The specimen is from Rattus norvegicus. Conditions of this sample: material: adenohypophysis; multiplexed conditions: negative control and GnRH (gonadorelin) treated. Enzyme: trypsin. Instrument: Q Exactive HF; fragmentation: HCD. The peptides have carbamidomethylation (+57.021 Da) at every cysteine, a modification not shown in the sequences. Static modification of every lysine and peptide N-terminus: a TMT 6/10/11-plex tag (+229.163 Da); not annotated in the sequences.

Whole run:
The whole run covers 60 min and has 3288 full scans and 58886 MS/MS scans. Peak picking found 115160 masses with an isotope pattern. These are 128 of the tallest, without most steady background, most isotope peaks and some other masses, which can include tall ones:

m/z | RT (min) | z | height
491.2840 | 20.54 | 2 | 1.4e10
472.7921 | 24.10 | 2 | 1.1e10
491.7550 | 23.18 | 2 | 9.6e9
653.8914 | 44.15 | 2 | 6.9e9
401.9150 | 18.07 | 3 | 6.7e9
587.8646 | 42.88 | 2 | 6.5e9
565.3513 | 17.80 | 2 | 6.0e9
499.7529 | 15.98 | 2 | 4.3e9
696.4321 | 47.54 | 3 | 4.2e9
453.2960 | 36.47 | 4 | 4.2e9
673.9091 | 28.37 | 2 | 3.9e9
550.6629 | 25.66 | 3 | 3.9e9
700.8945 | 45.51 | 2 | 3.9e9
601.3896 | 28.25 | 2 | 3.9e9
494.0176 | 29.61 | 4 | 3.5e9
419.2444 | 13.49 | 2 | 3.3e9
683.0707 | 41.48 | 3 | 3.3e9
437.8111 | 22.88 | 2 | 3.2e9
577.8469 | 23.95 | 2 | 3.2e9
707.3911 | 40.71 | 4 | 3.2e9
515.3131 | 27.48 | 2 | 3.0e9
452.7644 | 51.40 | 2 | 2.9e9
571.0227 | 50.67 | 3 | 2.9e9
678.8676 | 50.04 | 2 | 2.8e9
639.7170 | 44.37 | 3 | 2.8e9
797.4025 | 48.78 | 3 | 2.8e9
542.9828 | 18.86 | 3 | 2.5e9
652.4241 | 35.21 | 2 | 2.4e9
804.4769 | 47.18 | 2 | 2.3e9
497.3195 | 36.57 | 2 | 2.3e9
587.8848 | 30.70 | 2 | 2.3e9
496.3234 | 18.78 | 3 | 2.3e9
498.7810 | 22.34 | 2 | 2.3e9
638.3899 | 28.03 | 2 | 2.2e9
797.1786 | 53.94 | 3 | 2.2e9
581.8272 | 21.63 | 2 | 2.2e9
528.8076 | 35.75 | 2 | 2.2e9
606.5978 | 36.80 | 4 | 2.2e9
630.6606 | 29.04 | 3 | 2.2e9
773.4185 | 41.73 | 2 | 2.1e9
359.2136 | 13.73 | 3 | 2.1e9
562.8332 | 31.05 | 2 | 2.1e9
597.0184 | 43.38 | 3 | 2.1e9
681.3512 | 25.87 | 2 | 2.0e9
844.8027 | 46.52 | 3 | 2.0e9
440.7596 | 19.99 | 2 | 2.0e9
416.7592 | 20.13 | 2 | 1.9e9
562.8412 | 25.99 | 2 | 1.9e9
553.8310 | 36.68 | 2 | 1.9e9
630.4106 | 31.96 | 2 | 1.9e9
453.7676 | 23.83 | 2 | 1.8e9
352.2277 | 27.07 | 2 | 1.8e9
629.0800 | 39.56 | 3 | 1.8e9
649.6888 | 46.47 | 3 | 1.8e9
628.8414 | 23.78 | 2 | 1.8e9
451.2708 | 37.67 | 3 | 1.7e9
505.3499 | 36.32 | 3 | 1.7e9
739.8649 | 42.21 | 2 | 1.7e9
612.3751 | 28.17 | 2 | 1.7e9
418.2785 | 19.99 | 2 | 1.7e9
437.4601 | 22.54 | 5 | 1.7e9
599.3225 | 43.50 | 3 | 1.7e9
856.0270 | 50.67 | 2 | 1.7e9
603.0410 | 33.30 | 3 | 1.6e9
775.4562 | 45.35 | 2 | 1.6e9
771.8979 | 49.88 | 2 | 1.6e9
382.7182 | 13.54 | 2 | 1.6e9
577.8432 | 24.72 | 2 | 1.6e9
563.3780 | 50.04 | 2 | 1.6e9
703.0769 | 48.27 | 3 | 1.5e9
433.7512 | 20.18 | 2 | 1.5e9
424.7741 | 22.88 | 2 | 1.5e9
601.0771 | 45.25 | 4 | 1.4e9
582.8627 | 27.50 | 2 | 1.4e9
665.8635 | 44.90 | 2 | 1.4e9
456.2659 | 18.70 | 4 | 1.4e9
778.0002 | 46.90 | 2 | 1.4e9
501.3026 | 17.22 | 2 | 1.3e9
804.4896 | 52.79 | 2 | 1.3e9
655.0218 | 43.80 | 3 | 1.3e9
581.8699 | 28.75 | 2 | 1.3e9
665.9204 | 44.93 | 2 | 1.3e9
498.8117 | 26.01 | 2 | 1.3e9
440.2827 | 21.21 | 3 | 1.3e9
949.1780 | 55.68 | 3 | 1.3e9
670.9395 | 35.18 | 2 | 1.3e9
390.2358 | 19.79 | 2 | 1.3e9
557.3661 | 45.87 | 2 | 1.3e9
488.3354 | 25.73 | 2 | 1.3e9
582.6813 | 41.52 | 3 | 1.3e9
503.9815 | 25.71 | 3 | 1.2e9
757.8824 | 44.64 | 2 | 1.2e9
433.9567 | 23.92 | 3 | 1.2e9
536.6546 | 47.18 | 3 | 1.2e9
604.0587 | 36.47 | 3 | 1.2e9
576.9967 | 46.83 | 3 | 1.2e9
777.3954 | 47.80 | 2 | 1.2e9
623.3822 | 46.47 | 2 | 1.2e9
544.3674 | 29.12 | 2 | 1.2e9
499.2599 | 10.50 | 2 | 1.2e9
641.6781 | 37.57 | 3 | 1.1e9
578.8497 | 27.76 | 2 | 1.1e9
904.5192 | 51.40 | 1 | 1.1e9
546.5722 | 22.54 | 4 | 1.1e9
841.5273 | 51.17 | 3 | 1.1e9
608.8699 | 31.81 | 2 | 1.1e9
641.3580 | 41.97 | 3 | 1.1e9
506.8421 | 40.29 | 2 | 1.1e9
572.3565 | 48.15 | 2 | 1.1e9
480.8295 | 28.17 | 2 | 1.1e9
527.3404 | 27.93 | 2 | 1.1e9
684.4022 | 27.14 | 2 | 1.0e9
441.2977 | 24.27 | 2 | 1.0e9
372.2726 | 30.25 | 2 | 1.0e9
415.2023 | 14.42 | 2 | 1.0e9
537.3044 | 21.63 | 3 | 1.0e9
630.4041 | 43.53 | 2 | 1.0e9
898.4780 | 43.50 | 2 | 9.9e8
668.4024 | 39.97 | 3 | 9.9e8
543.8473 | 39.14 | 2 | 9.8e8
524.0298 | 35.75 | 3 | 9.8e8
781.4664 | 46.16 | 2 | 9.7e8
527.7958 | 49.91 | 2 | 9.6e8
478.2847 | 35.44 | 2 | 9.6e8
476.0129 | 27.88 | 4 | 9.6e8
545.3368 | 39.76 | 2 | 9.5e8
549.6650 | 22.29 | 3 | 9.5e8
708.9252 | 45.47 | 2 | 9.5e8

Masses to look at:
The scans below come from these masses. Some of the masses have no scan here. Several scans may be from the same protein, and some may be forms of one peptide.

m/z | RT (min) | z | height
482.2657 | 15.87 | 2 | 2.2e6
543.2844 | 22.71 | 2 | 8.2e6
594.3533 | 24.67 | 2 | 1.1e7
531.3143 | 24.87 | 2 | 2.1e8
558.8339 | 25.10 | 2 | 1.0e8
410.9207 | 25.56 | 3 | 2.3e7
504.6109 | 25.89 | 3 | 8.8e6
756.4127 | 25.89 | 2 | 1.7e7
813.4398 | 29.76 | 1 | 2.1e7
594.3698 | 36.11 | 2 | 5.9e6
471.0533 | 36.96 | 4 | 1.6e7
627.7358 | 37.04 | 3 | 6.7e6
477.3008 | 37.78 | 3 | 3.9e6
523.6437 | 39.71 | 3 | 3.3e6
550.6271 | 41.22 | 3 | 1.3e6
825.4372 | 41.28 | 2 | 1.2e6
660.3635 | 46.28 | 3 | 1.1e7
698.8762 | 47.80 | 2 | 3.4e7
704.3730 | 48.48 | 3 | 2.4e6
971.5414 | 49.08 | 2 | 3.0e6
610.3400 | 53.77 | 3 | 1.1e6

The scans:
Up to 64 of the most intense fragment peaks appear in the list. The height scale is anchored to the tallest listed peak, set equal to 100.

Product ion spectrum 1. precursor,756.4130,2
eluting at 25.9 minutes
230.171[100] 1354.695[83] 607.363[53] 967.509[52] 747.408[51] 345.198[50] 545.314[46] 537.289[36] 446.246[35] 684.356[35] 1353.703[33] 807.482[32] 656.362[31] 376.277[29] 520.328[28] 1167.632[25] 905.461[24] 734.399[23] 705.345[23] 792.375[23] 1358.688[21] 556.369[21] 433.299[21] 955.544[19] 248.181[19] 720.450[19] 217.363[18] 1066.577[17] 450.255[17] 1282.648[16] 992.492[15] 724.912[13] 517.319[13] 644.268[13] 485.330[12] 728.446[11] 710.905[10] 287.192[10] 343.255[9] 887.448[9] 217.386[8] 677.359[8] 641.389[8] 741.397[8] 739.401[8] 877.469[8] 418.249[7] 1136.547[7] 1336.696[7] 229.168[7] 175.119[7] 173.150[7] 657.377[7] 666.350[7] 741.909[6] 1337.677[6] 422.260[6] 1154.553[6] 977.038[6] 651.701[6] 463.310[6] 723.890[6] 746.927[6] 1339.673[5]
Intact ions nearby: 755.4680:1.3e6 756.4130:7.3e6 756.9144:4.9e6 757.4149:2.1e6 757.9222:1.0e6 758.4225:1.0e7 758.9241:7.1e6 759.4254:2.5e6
Interpretation: DTVCSLSSGK (high, 99%)
From: Phospholipase A-2-activating protein (Plaa, P54319)
Ion assignments: 230.171 = whole tag; 345.198 = b1; 376.277 = y1; 418.249 = a2; 433.299 = y2; 446.246 = b2; 517.319 = a3; 520.328 = y3; 545.314 = b3; 607.363 = y4; 705.345 = b4; 720.450 = y5; 747.408 = prec-H2O^2; 792.375 = b5; 807.482 = y6; 877.469 = a6; 887.448 = b6-H2O; 905.461 = b6; 967.509 = y7; 992.492 = b7; 1066.577 = y8; 1136.547 = b9; 1167.632 = y9

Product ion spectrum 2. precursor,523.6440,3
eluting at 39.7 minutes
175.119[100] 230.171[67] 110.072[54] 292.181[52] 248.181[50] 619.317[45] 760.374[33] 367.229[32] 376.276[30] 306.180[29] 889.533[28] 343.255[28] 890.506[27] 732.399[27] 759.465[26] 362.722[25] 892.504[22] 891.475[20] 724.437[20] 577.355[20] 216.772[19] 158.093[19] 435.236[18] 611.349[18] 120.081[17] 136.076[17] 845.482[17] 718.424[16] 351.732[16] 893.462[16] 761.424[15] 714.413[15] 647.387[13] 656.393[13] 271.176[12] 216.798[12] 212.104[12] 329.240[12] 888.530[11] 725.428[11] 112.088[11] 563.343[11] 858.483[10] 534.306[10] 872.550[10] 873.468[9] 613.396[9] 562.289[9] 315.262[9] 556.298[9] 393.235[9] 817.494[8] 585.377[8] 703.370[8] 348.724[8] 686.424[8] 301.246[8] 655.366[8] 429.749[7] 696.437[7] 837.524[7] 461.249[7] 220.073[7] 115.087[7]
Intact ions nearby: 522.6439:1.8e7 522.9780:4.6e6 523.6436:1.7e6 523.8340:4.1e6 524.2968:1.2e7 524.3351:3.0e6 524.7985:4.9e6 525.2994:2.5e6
Interpretation: HPFLLLGTTANR (high, 99%)
From: Mannose-1-phosphate guanylyltransferase regulatory subunit alpha (Gmppa, Q5XIC1)
Ion assignments: 110.072 = immonium H; 112.088 = immonium R-NH3; 120.081 = immonium F; 158.093 = y1-NH3; 175.119 = y1; 230.171 = whole tag; 306.180 = b3^2; 362.722 = b4^2; 367.229 = b1; 461.249 = y4; 562.289 = y5; 611.349 = b3; 619.317 = y6; 696.437 = a4; 724.437 = b4; 732.399 = y7; 837.524 = b5; 845.482 = y8

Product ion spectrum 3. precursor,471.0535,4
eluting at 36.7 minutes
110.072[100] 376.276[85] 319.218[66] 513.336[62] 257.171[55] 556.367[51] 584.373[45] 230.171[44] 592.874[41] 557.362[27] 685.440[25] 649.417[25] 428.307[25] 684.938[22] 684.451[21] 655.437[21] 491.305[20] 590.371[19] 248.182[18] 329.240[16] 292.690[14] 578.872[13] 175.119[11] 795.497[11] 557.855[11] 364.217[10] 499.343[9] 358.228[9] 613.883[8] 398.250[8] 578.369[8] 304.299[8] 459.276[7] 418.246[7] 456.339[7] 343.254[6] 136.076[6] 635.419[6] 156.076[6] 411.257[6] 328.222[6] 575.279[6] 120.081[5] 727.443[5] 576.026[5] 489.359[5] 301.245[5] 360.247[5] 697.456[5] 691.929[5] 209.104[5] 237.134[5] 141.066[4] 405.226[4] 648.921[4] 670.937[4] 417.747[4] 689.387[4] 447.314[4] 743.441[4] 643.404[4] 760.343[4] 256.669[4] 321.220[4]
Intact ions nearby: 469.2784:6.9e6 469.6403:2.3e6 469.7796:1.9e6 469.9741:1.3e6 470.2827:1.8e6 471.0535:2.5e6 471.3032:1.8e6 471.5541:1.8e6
Interpretation: LKLQNELAHK (high, 98%)
From: Uveal autoantigen with coiled-coil domains and ankyrin repeats (Uaca, A6J551)
Ion assignments: 110.072 = immonium H; 209.104 = int(AH); 230.171 = whole tag; 257.171 = y2^2; 292.690 = y3^2; 343.254 = b1; 376.276 = y1; 513.336 = y2; 584.373 = y3; 592.874 = b6^2; 649.417 = b7^2; 684.938 = b8^2; 685.440 = b8^2 isotope; 697.456 = y4

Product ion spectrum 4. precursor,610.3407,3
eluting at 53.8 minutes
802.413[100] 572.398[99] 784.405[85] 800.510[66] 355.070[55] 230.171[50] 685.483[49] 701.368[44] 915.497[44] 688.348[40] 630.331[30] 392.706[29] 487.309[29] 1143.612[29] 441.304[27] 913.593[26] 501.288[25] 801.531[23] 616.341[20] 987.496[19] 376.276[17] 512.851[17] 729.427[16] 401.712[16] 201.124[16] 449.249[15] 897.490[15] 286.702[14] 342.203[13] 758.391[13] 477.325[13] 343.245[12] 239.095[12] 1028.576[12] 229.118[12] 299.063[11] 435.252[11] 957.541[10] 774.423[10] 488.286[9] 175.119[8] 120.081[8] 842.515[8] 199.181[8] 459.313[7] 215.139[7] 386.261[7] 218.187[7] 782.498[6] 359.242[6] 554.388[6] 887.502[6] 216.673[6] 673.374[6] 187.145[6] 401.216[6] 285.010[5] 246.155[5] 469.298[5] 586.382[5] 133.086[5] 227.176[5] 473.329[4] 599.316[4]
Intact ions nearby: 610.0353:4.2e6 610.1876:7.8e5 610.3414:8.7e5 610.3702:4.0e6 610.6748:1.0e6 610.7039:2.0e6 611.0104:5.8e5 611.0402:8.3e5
Interpretation: TGGGEGLADLLQELAR (fairly high, 90%)
From: AP-5 complex subunit beta-1 (Ap5b1, D3ZVB0)
Ion assignments: 175.119 = y1; 230.171 = whole tag; 246.155 = y2; 359.242 = y3; 488.286 = y4; 599.316 = y5-NH3; 616.341 = y5; 688.348 = b6; 729.427 = y6; 842.515 = y7; 957.541 = y8; 987.496 = b9; 1028.576 = y9

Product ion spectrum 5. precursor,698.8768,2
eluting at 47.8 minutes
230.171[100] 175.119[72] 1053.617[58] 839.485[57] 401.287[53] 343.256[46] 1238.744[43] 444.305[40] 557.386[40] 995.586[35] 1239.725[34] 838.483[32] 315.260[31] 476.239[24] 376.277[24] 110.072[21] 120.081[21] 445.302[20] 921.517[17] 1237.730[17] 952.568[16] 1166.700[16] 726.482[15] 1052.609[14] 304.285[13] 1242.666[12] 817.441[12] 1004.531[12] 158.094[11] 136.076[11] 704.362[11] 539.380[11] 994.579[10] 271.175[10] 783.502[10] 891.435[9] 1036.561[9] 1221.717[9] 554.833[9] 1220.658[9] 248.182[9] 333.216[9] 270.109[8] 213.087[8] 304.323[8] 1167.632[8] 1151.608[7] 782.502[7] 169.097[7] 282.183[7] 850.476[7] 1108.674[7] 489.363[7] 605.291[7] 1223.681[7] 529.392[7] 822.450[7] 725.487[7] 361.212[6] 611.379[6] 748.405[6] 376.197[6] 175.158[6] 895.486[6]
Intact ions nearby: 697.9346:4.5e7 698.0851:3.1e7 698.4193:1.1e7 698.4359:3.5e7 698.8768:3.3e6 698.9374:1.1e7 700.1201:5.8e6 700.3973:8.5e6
Interpretation: MDASLGSLFAR (high, 99%)
From: Protein FAM3C (Fam3c, Q810F4)
Ion assignments: 120.081 = immonium F; 158.094 = y1-NH3; 175.119 = y1; 230.171 = whole tag; 333.216 = a1; 361.212 = b1; 376.197 = y3-NH3; 476.239 = b2; 850.476 = y8; 921.517 = y9; 1004.531 = b8; 1151.608 = b9

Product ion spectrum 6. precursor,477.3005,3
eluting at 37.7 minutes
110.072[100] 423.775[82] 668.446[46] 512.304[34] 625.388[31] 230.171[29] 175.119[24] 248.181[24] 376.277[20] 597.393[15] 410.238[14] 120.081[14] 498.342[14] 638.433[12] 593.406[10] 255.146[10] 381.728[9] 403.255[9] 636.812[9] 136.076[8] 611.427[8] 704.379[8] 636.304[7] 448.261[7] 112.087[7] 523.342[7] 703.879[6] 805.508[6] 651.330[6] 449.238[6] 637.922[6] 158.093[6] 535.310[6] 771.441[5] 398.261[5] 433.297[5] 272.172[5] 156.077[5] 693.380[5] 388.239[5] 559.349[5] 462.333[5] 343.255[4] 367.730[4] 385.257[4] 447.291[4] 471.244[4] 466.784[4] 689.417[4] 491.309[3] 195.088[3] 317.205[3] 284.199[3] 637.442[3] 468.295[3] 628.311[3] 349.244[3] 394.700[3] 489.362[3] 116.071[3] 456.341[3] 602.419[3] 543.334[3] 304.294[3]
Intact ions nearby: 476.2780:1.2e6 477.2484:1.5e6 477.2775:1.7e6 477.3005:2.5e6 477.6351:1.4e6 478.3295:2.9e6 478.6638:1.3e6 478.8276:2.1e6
Interpretation: PANLHGIILPR (high, 99%)
From: Myotubularin related protein 10 (Mtmr10, G3V810)
Ion assignments: 110.072 = immonium H; 112.087 = immonium R-NH3; 158.093 = y1-NH3; 175.119 = y1; 195.088 = int(HG); 230.171 = whole tag; 255.146 = y2-NH3; 272.172 = y2; 284.199 = int(GII); 381.728 = b5^2; 385.257 = y3; 398.261 = b2; 403.255 = y7^2; 410.238 = b6^2; 466.784 = b7^2; 498.342 = y4; 512.304 = b3; 597.393 = a4; 611.427 = y5; 625.388 = b4; 668.446 = y6; 805.508 = y7

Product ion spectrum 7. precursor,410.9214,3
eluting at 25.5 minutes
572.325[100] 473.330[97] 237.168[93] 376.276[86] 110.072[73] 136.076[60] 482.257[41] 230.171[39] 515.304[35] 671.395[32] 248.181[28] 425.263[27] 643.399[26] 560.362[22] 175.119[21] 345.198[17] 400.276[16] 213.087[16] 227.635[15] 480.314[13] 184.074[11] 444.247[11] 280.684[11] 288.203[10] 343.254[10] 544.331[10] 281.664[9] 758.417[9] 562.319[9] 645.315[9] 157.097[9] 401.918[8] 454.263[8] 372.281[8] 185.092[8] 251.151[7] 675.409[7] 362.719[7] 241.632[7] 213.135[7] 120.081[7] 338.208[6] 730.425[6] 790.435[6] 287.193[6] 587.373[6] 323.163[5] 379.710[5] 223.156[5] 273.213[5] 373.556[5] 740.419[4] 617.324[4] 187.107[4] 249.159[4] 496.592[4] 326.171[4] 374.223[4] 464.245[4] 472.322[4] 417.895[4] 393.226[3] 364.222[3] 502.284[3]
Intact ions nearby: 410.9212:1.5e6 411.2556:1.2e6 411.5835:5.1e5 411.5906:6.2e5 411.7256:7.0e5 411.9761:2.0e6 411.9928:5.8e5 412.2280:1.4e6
Interpretation: DQVVSPK (fairly high, 95%)
From: Protein ABHD18 (Abhd18, Q4V7A8)
Ion assignments: 157.097 = int(SP-CO); 185.092 = int(SP); 187.107 = int(VS); 230.171 = whole tag; 237.168 = y2^2; 280.684 = y3^2; 345.198 = b1; 376.276 = y1; 473.330 = y2; 544.331 = a3; 560.362 = y3; 572.325 = b3; 643.399 = a4; 671.395 = b4; 740.419 = b5-H2O

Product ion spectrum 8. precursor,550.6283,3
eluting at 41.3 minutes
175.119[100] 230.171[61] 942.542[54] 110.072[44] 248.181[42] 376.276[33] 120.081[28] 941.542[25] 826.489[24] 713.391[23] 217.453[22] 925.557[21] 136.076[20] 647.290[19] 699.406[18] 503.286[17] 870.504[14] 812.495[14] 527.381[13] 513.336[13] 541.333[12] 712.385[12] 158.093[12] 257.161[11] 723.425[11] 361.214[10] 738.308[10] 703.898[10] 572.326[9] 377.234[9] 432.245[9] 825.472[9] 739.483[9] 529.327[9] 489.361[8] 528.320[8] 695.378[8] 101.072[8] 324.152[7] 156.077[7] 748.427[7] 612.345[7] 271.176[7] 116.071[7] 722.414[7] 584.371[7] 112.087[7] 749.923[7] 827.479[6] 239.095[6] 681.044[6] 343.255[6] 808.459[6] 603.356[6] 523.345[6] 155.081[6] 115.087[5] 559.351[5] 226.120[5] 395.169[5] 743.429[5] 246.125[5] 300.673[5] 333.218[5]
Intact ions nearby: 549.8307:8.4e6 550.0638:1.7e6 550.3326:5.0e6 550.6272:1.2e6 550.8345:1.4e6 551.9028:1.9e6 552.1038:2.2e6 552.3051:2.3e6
Interpretation: IALFGGSQPQSCR (fairly high, 90%)
From: Kelch-like protein 7 (Klhl7, Q5XHZ6)
Ion assignments: 101.072 = immonium Q; 112.087 = immonium R-NH3; 120.081 = immonium F; 158.093 = y1-NH3; 175.119 = y1; 230.171 = whole tag; 324.152 = y5^2; 343.255 = b1; 527.381 = b3; 647.290 = y5

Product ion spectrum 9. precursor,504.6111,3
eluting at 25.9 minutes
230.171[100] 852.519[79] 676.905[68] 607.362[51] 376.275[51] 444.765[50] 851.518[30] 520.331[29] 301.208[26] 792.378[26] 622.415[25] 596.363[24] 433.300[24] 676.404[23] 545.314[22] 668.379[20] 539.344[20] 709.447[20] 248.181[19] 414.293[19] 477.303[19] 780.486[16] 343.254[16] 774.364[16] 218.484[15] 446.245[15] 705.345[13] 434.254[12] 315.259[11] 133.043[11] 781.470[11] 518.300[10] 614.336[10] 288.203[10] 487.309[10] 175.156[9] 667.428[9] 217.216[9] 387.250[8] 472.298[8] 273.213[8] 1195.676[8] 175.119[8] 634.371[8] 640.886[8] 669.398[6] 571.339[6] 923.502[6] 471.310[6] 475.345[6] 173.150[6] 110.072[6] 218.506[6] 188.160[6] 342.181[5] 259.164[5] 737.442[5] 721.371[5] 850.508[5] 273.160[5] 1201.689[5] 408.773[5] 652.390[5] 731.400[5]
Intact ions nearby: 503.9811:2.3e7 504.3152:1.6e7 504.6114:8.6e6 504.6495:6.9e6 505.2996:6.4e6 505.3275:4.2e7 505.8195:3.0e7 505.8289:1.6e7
Same neutral mass as scan 1, at another charge and at about the same time. Recurring here: that scan's b2, b3, b4, b5, y1, y2, y3 and y4.
Interpretation: DTVCSLSSGK (high, 99%)
From: Phospholipase A-2-activating protein (Plaa, P54319)
Ion assignments: 133.043 = immonium C(cam); 230.171 = whole tag; 376.275 = y1; 433.300 = y2; 446.245 = b2; 520.331 = y3; 545.314 = b3; 607.362 = y4; 705.345 = b4; 774.364 = b5-H2O; 792.378 = b5

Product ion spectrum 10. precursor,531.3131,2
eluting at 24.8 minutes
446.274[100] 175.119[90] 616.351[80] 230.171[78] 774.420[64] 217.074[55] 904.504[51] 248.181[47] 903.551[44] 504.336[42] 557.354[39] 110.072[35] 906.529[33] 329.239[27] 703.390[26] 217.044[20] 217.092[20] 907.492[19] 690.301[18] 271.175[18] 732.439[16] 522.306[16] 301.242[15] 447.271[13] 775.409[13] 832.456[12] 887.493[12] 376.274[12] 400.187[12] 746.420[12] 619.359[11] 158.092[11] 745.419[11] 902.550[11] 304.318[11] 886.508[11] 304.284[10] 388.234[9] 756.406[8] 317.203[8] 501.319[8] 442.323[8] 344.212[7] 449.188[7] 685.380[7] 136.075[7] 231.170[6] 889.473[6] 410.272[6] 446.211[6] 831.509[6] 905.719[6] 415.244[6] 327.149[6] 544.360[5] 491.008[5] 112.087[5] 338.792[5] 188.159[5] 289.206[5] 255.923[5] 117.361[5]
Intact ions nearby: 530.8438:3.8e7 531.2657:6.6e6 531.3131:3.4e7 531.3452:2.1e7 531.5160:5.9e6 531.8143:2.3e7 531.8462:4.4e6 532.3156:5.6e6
Interpretation: SALDSAIR (high, 99%)
From: Protein FAM3C (Fam3c, Q810F4)
Ion assignments: 112.087 = immonium R-NH3; 158.092 = y1-NH3; 175.119 = y1; 230.171 = whole tag; 271.175 = y2-NH3; 289.206 = a1; 317.203 = b1; 388.234 = b2; 446.274 = y4; 501.319 = b3; 522.306 = prec-H2O^2; 616.351 = b4; 685.380 = b5-H2O; 703.390 = b5; 745.419 = y7; 746.420 = a6; 756.406 = b6-H2O; 774.420 = b6; 887.493 = b7

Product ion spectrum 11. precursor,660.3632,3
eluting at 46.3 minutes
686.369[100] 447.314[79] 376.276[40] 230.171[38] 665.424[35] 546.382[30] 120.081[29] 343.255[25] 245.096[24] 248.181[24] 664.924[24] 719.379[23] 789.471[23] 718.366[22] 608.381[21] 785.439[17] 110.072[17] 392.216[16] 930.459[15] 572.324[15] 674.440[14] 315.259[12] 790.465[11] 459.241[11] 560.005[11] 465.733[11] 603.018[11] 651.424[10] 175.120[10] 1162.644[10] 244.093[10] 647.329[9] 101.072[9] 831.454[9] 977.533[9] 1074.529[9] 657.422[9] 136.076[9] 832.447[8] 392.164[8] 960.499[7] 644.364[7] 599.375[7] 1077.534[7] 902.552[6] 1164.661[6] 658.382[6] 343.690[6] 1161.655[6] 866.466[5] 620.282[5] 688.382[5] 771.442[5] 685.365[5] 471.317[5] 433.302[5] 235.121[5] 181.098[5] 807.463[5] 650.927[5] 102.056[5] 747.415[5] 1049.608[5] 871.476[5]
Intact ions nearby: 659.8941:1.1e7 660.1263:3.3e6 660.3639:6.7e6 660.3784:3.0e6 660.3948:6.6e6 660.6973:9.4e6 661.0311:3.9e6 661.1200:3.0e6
Interpretation: NDLNPM[+15.9949]FLDQVAK (high, 99%)
From: Phospholipase A-2-activating protein (Plaa, P54319)
Ion assignments: 101.072 = immonium Q; 120.081 = immonium F; 230.171 = whole tag; 244.093 = int(DQ); 245.096 = int(PM[+15.9949]); 376.276 = y1; 392.164 = int(PM[+15.9949]F); 447.314 = y2; 459.241 = b2; 546.382 = y3; 572.324 = b3; 674.440 = y4; 686.369 = b4; 789.471 = y5; 902.552 = y6; 930.459 = b6; 1077.534 = b7

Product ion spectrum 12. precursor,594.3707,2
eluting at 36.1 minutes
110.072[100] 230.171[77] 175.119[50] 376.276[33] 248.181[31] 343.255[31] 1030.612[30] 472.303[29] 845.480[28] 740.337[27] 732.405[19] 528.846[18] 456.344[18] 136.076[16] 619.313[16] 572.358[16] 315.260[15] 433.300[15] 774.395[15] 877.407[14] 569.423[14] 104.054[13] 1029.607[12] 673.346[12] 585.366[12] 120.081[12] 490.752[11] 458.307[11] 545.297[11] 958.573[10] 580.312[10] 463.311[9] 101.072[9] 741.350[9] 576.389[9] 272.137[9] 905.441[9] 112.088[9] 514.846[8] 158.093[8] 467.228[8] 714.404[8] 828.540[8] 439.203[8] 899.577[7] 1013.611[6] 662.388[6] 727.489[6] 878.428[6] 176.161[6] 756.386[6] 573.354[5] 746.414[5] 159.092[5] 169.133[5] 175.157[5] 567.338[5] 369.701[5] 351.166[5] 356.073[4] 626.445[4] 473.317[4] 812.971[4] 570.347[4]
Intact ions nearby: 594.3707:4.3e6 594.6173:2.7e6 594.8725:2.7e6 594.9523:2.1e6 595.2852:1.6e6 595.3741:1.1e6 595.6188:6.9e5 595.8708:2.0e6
Against scan 2, this peptide measures about 381.18 Da lighter. Recurring here: scan 2's y1, y6, y7 and y8. Moved by the same mass: that scan's b4 to 343.255 (b1 here), b5 to 456.344 (b2 here).
Interpretation: LLLGTTANR (high, 99%)
From: Mannose-1-phosphate guanylyltransferase regulatory subunit alpha (Gmppa, Q5XIC1)
Ion assignments: 112.088 = immonium R-NH3; 158.093 = y1-NH3; 175.119 = y1; 230.171 = whole tag; 272.137 = y2-NH3; 315.260 = a1; 343.255 = b1; 456.344 = b2; 569.423 = b3; 585.366 = prec-H2O^2; 619.313 = y6; 626.445 = b4; 727.489 = b5; 732.405 = y7; 828.540 = b6; 845.480 = y8; 899.577 = b7; 1013.611 = b8

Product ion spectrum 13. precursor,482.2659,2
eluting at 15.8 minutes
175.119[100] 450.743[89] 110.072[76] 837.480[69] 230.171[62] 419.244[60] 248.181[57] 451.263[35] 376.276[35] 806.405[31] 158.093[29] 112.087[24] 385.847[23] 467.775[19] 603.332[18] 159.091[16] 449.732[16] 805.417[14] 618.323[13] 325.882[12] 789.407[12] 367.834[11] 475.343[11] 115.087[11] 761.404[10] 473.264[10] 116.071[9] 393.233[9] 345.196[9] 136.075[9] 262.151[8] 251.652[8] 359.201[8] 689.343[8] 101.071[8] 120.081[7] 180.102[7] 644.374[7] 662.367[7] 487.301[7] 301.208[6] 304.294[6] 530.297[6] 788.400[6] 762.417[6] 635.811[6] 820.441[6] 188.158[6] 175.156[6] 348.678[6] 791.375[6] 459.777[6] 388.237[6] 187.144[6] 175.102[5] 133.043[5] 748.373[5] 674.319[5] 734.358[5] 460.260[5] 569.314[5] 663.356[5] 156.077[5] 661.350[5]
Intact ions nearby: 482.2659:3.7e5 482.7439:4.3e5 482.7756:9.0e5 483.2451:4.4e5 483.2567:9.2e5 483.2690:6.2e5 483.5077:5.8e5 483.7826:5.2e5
Interpretation: TGASGWR (medium, 75%); ANMGVSR (very low, 10%); anything else (very low, 15%)
The fragments do not clearly separate these candidates.
From: Myotubularin related protein 10 (Mtmr10, G3V810), if the peptide is right
Ion assignments (top candidate): 112.087 = immonium R-NH3; 158.093 = y1-NH3; 159.091 = immonium W; 175.119 = y1; 230.171 = whole tag; 388.237 = b2; 473.264 = prec-H2O^2; 603.332 = b5; 789.407 = b6

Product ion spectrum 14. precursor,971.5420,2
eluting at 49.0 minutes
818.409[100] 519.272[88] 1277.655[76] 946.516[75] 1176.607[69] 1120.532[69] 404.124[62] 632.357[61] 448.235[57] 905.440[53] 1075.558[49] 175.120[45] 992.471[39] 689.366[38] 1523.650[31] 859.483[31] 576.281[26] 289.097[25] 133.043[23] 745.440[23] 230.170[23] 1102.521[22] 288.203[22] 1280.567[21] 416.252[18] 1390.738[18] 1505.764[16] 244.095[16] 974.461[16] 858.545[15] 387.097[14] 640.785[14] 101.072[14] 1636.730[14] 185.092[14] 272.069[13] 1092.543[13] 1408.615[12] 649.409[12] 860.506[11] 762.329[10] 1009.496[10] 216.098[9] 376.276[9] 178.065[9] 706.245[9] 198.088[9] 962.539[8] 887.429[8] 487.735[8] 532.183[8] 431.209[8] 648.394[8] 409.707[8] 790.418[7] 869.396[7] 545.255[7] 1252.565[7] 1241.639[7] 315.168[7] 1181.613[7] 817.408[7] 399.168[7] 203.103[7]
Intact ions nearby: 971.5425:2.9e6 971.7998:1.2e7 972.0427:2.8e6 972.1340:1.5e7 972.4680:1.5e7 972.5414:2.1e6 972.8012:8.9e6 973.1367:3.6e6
Interpretation: FGTLLSGSWDTTAK (low, 60%); HAIMRSPQM[+15.9949]VSAIVR at M+1 (very low, 5%); anything else (very low, 35%)
The fragments do not clearly separate these candidates.
From: Phospholipase A-2-activating protein (Plaa, P54319), if the peptide is right
Ion assignments (top candidate): 230.170 = whole tag; 376.276 = y1; 416.252 = b2-H2O; 519.272 = y7^2; 648.394 = b4; 649.409 = y4; 962.539 = prec-H2O^2; 1181.613 = y9; 1277.655 = y10-NH3; 1390.738 = y11-NH3

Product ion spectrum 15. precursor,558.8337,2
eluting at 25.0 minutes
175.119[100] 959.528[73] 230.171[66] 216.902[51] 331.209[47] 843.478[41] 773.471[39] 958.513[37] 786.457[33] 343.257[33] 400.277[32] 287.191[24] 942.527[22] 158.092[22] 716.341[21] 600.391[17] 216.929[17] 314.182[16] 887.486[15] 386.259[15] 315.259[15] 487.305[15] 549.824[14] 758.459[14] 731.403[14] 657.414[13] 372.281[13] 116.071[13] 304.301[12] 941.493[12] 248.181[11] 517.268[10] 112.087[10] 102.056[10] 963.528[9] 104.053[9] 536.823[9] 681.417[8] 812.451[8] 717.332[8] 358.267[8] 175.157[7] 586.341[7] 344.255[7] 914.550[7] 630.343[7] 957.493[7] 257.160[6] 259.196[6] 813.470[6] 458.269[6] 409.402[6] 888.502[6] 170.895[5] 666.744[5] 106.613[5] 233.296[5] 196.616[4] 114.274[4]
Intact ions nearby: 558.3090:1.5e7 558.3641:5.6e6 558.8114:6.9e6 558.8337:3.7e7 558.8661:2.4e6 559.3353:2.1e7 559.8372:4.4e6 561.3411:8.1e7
Interpretation: GVTIGEGVR (high, 99%)
From: Mannose-1-phosphate guanylyltransferase regulatory subunit alpha (Gmppa, Q5XIC1)
Ion assignments: 102.056 = immonium E; 112.087 = immonium R-NH3; 158.092 = y1-NH3; 175.119 = y1; 230.171 = whole tag; 257.160 = y2-NH3; 259.196 = a1; 287.191 = b1; 314.182 = y3-NH3; 331.209 = y3; 358.267 = a2; 386.259 = b2; 487.305 = b3; 517.268 = y5; 549.824 = prec-H2O^2; 600.391 = b4; 657.414 = b5; 731.403 = y7; 758.459 = a6; 786.457 = b6; 812.451 = y8-H2O; 843.478 = b7; 914.550 = a8; 942.527 = b8

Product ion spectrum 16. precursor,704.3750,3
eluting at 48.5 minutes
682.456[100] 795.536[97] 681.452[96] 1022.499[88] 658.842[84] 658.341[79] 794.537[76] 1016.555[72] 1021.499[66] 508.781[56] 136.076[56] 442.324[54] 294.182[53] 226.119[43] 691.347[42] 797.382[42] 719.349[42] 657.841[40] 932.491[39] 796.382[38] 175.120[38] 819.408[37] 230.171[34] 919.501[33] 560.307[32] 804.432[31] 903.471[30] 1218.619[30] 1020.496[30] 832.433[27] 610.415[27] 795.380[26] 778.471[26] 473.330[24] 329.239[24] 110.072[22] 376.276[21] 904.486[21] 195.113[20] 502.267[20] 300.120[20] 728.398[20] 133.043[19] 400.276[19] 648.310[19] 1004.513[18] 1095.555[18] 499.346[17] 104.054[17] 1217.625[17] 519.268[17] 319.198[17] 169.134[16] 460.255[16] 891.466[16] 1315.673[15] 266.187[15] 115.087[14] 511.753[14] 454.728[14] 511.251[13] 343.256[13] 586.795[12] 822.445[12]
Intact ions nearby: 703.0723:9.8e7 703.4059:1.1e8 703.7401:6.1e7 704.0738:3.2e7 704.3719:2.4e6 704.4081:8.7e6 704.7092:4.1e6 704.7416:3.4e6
Interpretation: GLVCCLYPPGAFVSVSR (high, 99%)
From: Phospholipase A-2-activating protein (Plaa, P54319)
Ion assignments: 133.043 = immonium C(cam); 136.076 = immonium Y; 175.120 = y1; 226.119 = int(PGA); 230.171 = whole tag; 400.276 = b2; 460.255 = y9^2; 499.346 = b3; 508.781 = y10^2; 804.432 = y8-H2O; 819.408 = b5; 822.445 = y8; 919.501 = y9; 932.491 = b6; 1016.555 = y10; 1095.555 = b7
Likely interfering peptide: VLPAALPPVPQPVCTYR/3 at m/z 703.07, with 442.324 = b2; 610.415 = b4; 681.452 = b5; 794.537 = b6; 795.380 = y6; 1020.496 = y8

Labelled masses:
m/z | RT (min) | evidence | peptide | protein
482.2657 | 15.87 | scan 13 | TGASGWR (uncertain) | Mtmr10, if the peptide is right
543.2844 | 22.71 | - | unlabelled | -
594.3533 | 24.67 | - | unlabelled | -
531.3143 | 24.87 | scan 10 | SALDSAIR | Fam3c
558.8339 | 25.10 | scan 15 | GVTIGEGVR | Gmppa
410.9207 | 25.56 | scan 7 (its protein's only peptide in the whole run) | DQVVSPK | Abhd18 (rests on one peptide)
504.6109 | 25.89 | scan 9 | DTVCSLSSGK | Plaa
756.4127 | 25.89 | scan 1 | DTVCSLSSGK | Plaa
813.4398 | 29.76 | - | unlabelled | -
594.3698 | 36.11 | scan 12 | LLLGTTANR | Gmppa
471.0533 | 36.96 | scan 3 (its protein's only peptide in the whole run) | LKLQNELAHK | Uaca (rests on one peptide)
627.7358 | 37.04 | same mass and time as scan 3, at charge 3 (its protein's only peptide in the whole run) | LKLQNELAHK | Uaca (rests on one peptide)
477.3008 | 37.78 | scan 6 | PANLHGIILPR | Mtmr10
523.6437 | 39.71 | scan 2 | HPFLLLGTTANR | Gmppa
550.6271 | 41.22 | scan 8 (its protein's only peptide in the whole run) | IALFGGSQPQSCR | Klhl7 (rests on one peptide)
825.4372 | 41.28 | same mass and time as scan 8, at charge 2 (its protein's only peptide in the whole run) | IALFGGSQPQSCR | Klhl7 (rests on one peptide)
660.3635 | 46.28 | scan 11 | NDLNPM[+15.9949]FLDQVAK | Plaa
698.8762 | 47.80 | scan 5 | MDASLGSLFAR | Fam3c
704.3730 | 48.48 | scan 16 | GLVCCLYPPGAFVSVSR | Plaa
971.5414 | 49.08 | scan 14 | FGTLLSGSWDTTAK (uncertain) | Plaa, if the peptide is right
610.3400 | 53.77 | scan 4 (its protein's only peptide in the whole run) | TGGGEGLADLLQELAR | Ap5b1 (rests on one peptide)

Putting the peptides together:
- Scans 1, 9, 11 and 16: 3 peptides of Phospholipase A-2-activating protein (Plaa, P54319). These scans cover residues 23-39, 113-122 and 437-449 of its 795 residues. Scan 14 may belong here too.
- Scans 2, 12 and 15: 3 peptides of Mannose-1-phosphate guanylyltransferase regulatory subunit alpha (Gmppa, Q5XIC1). These scans cover residues 135-146 and 310-318 of its 420 residues.
- Scans 5 and 10: 2 peptides of Protein FAM3C (Fam3c, Q810F4). These scans cover residues 31-49 of its 227 residues.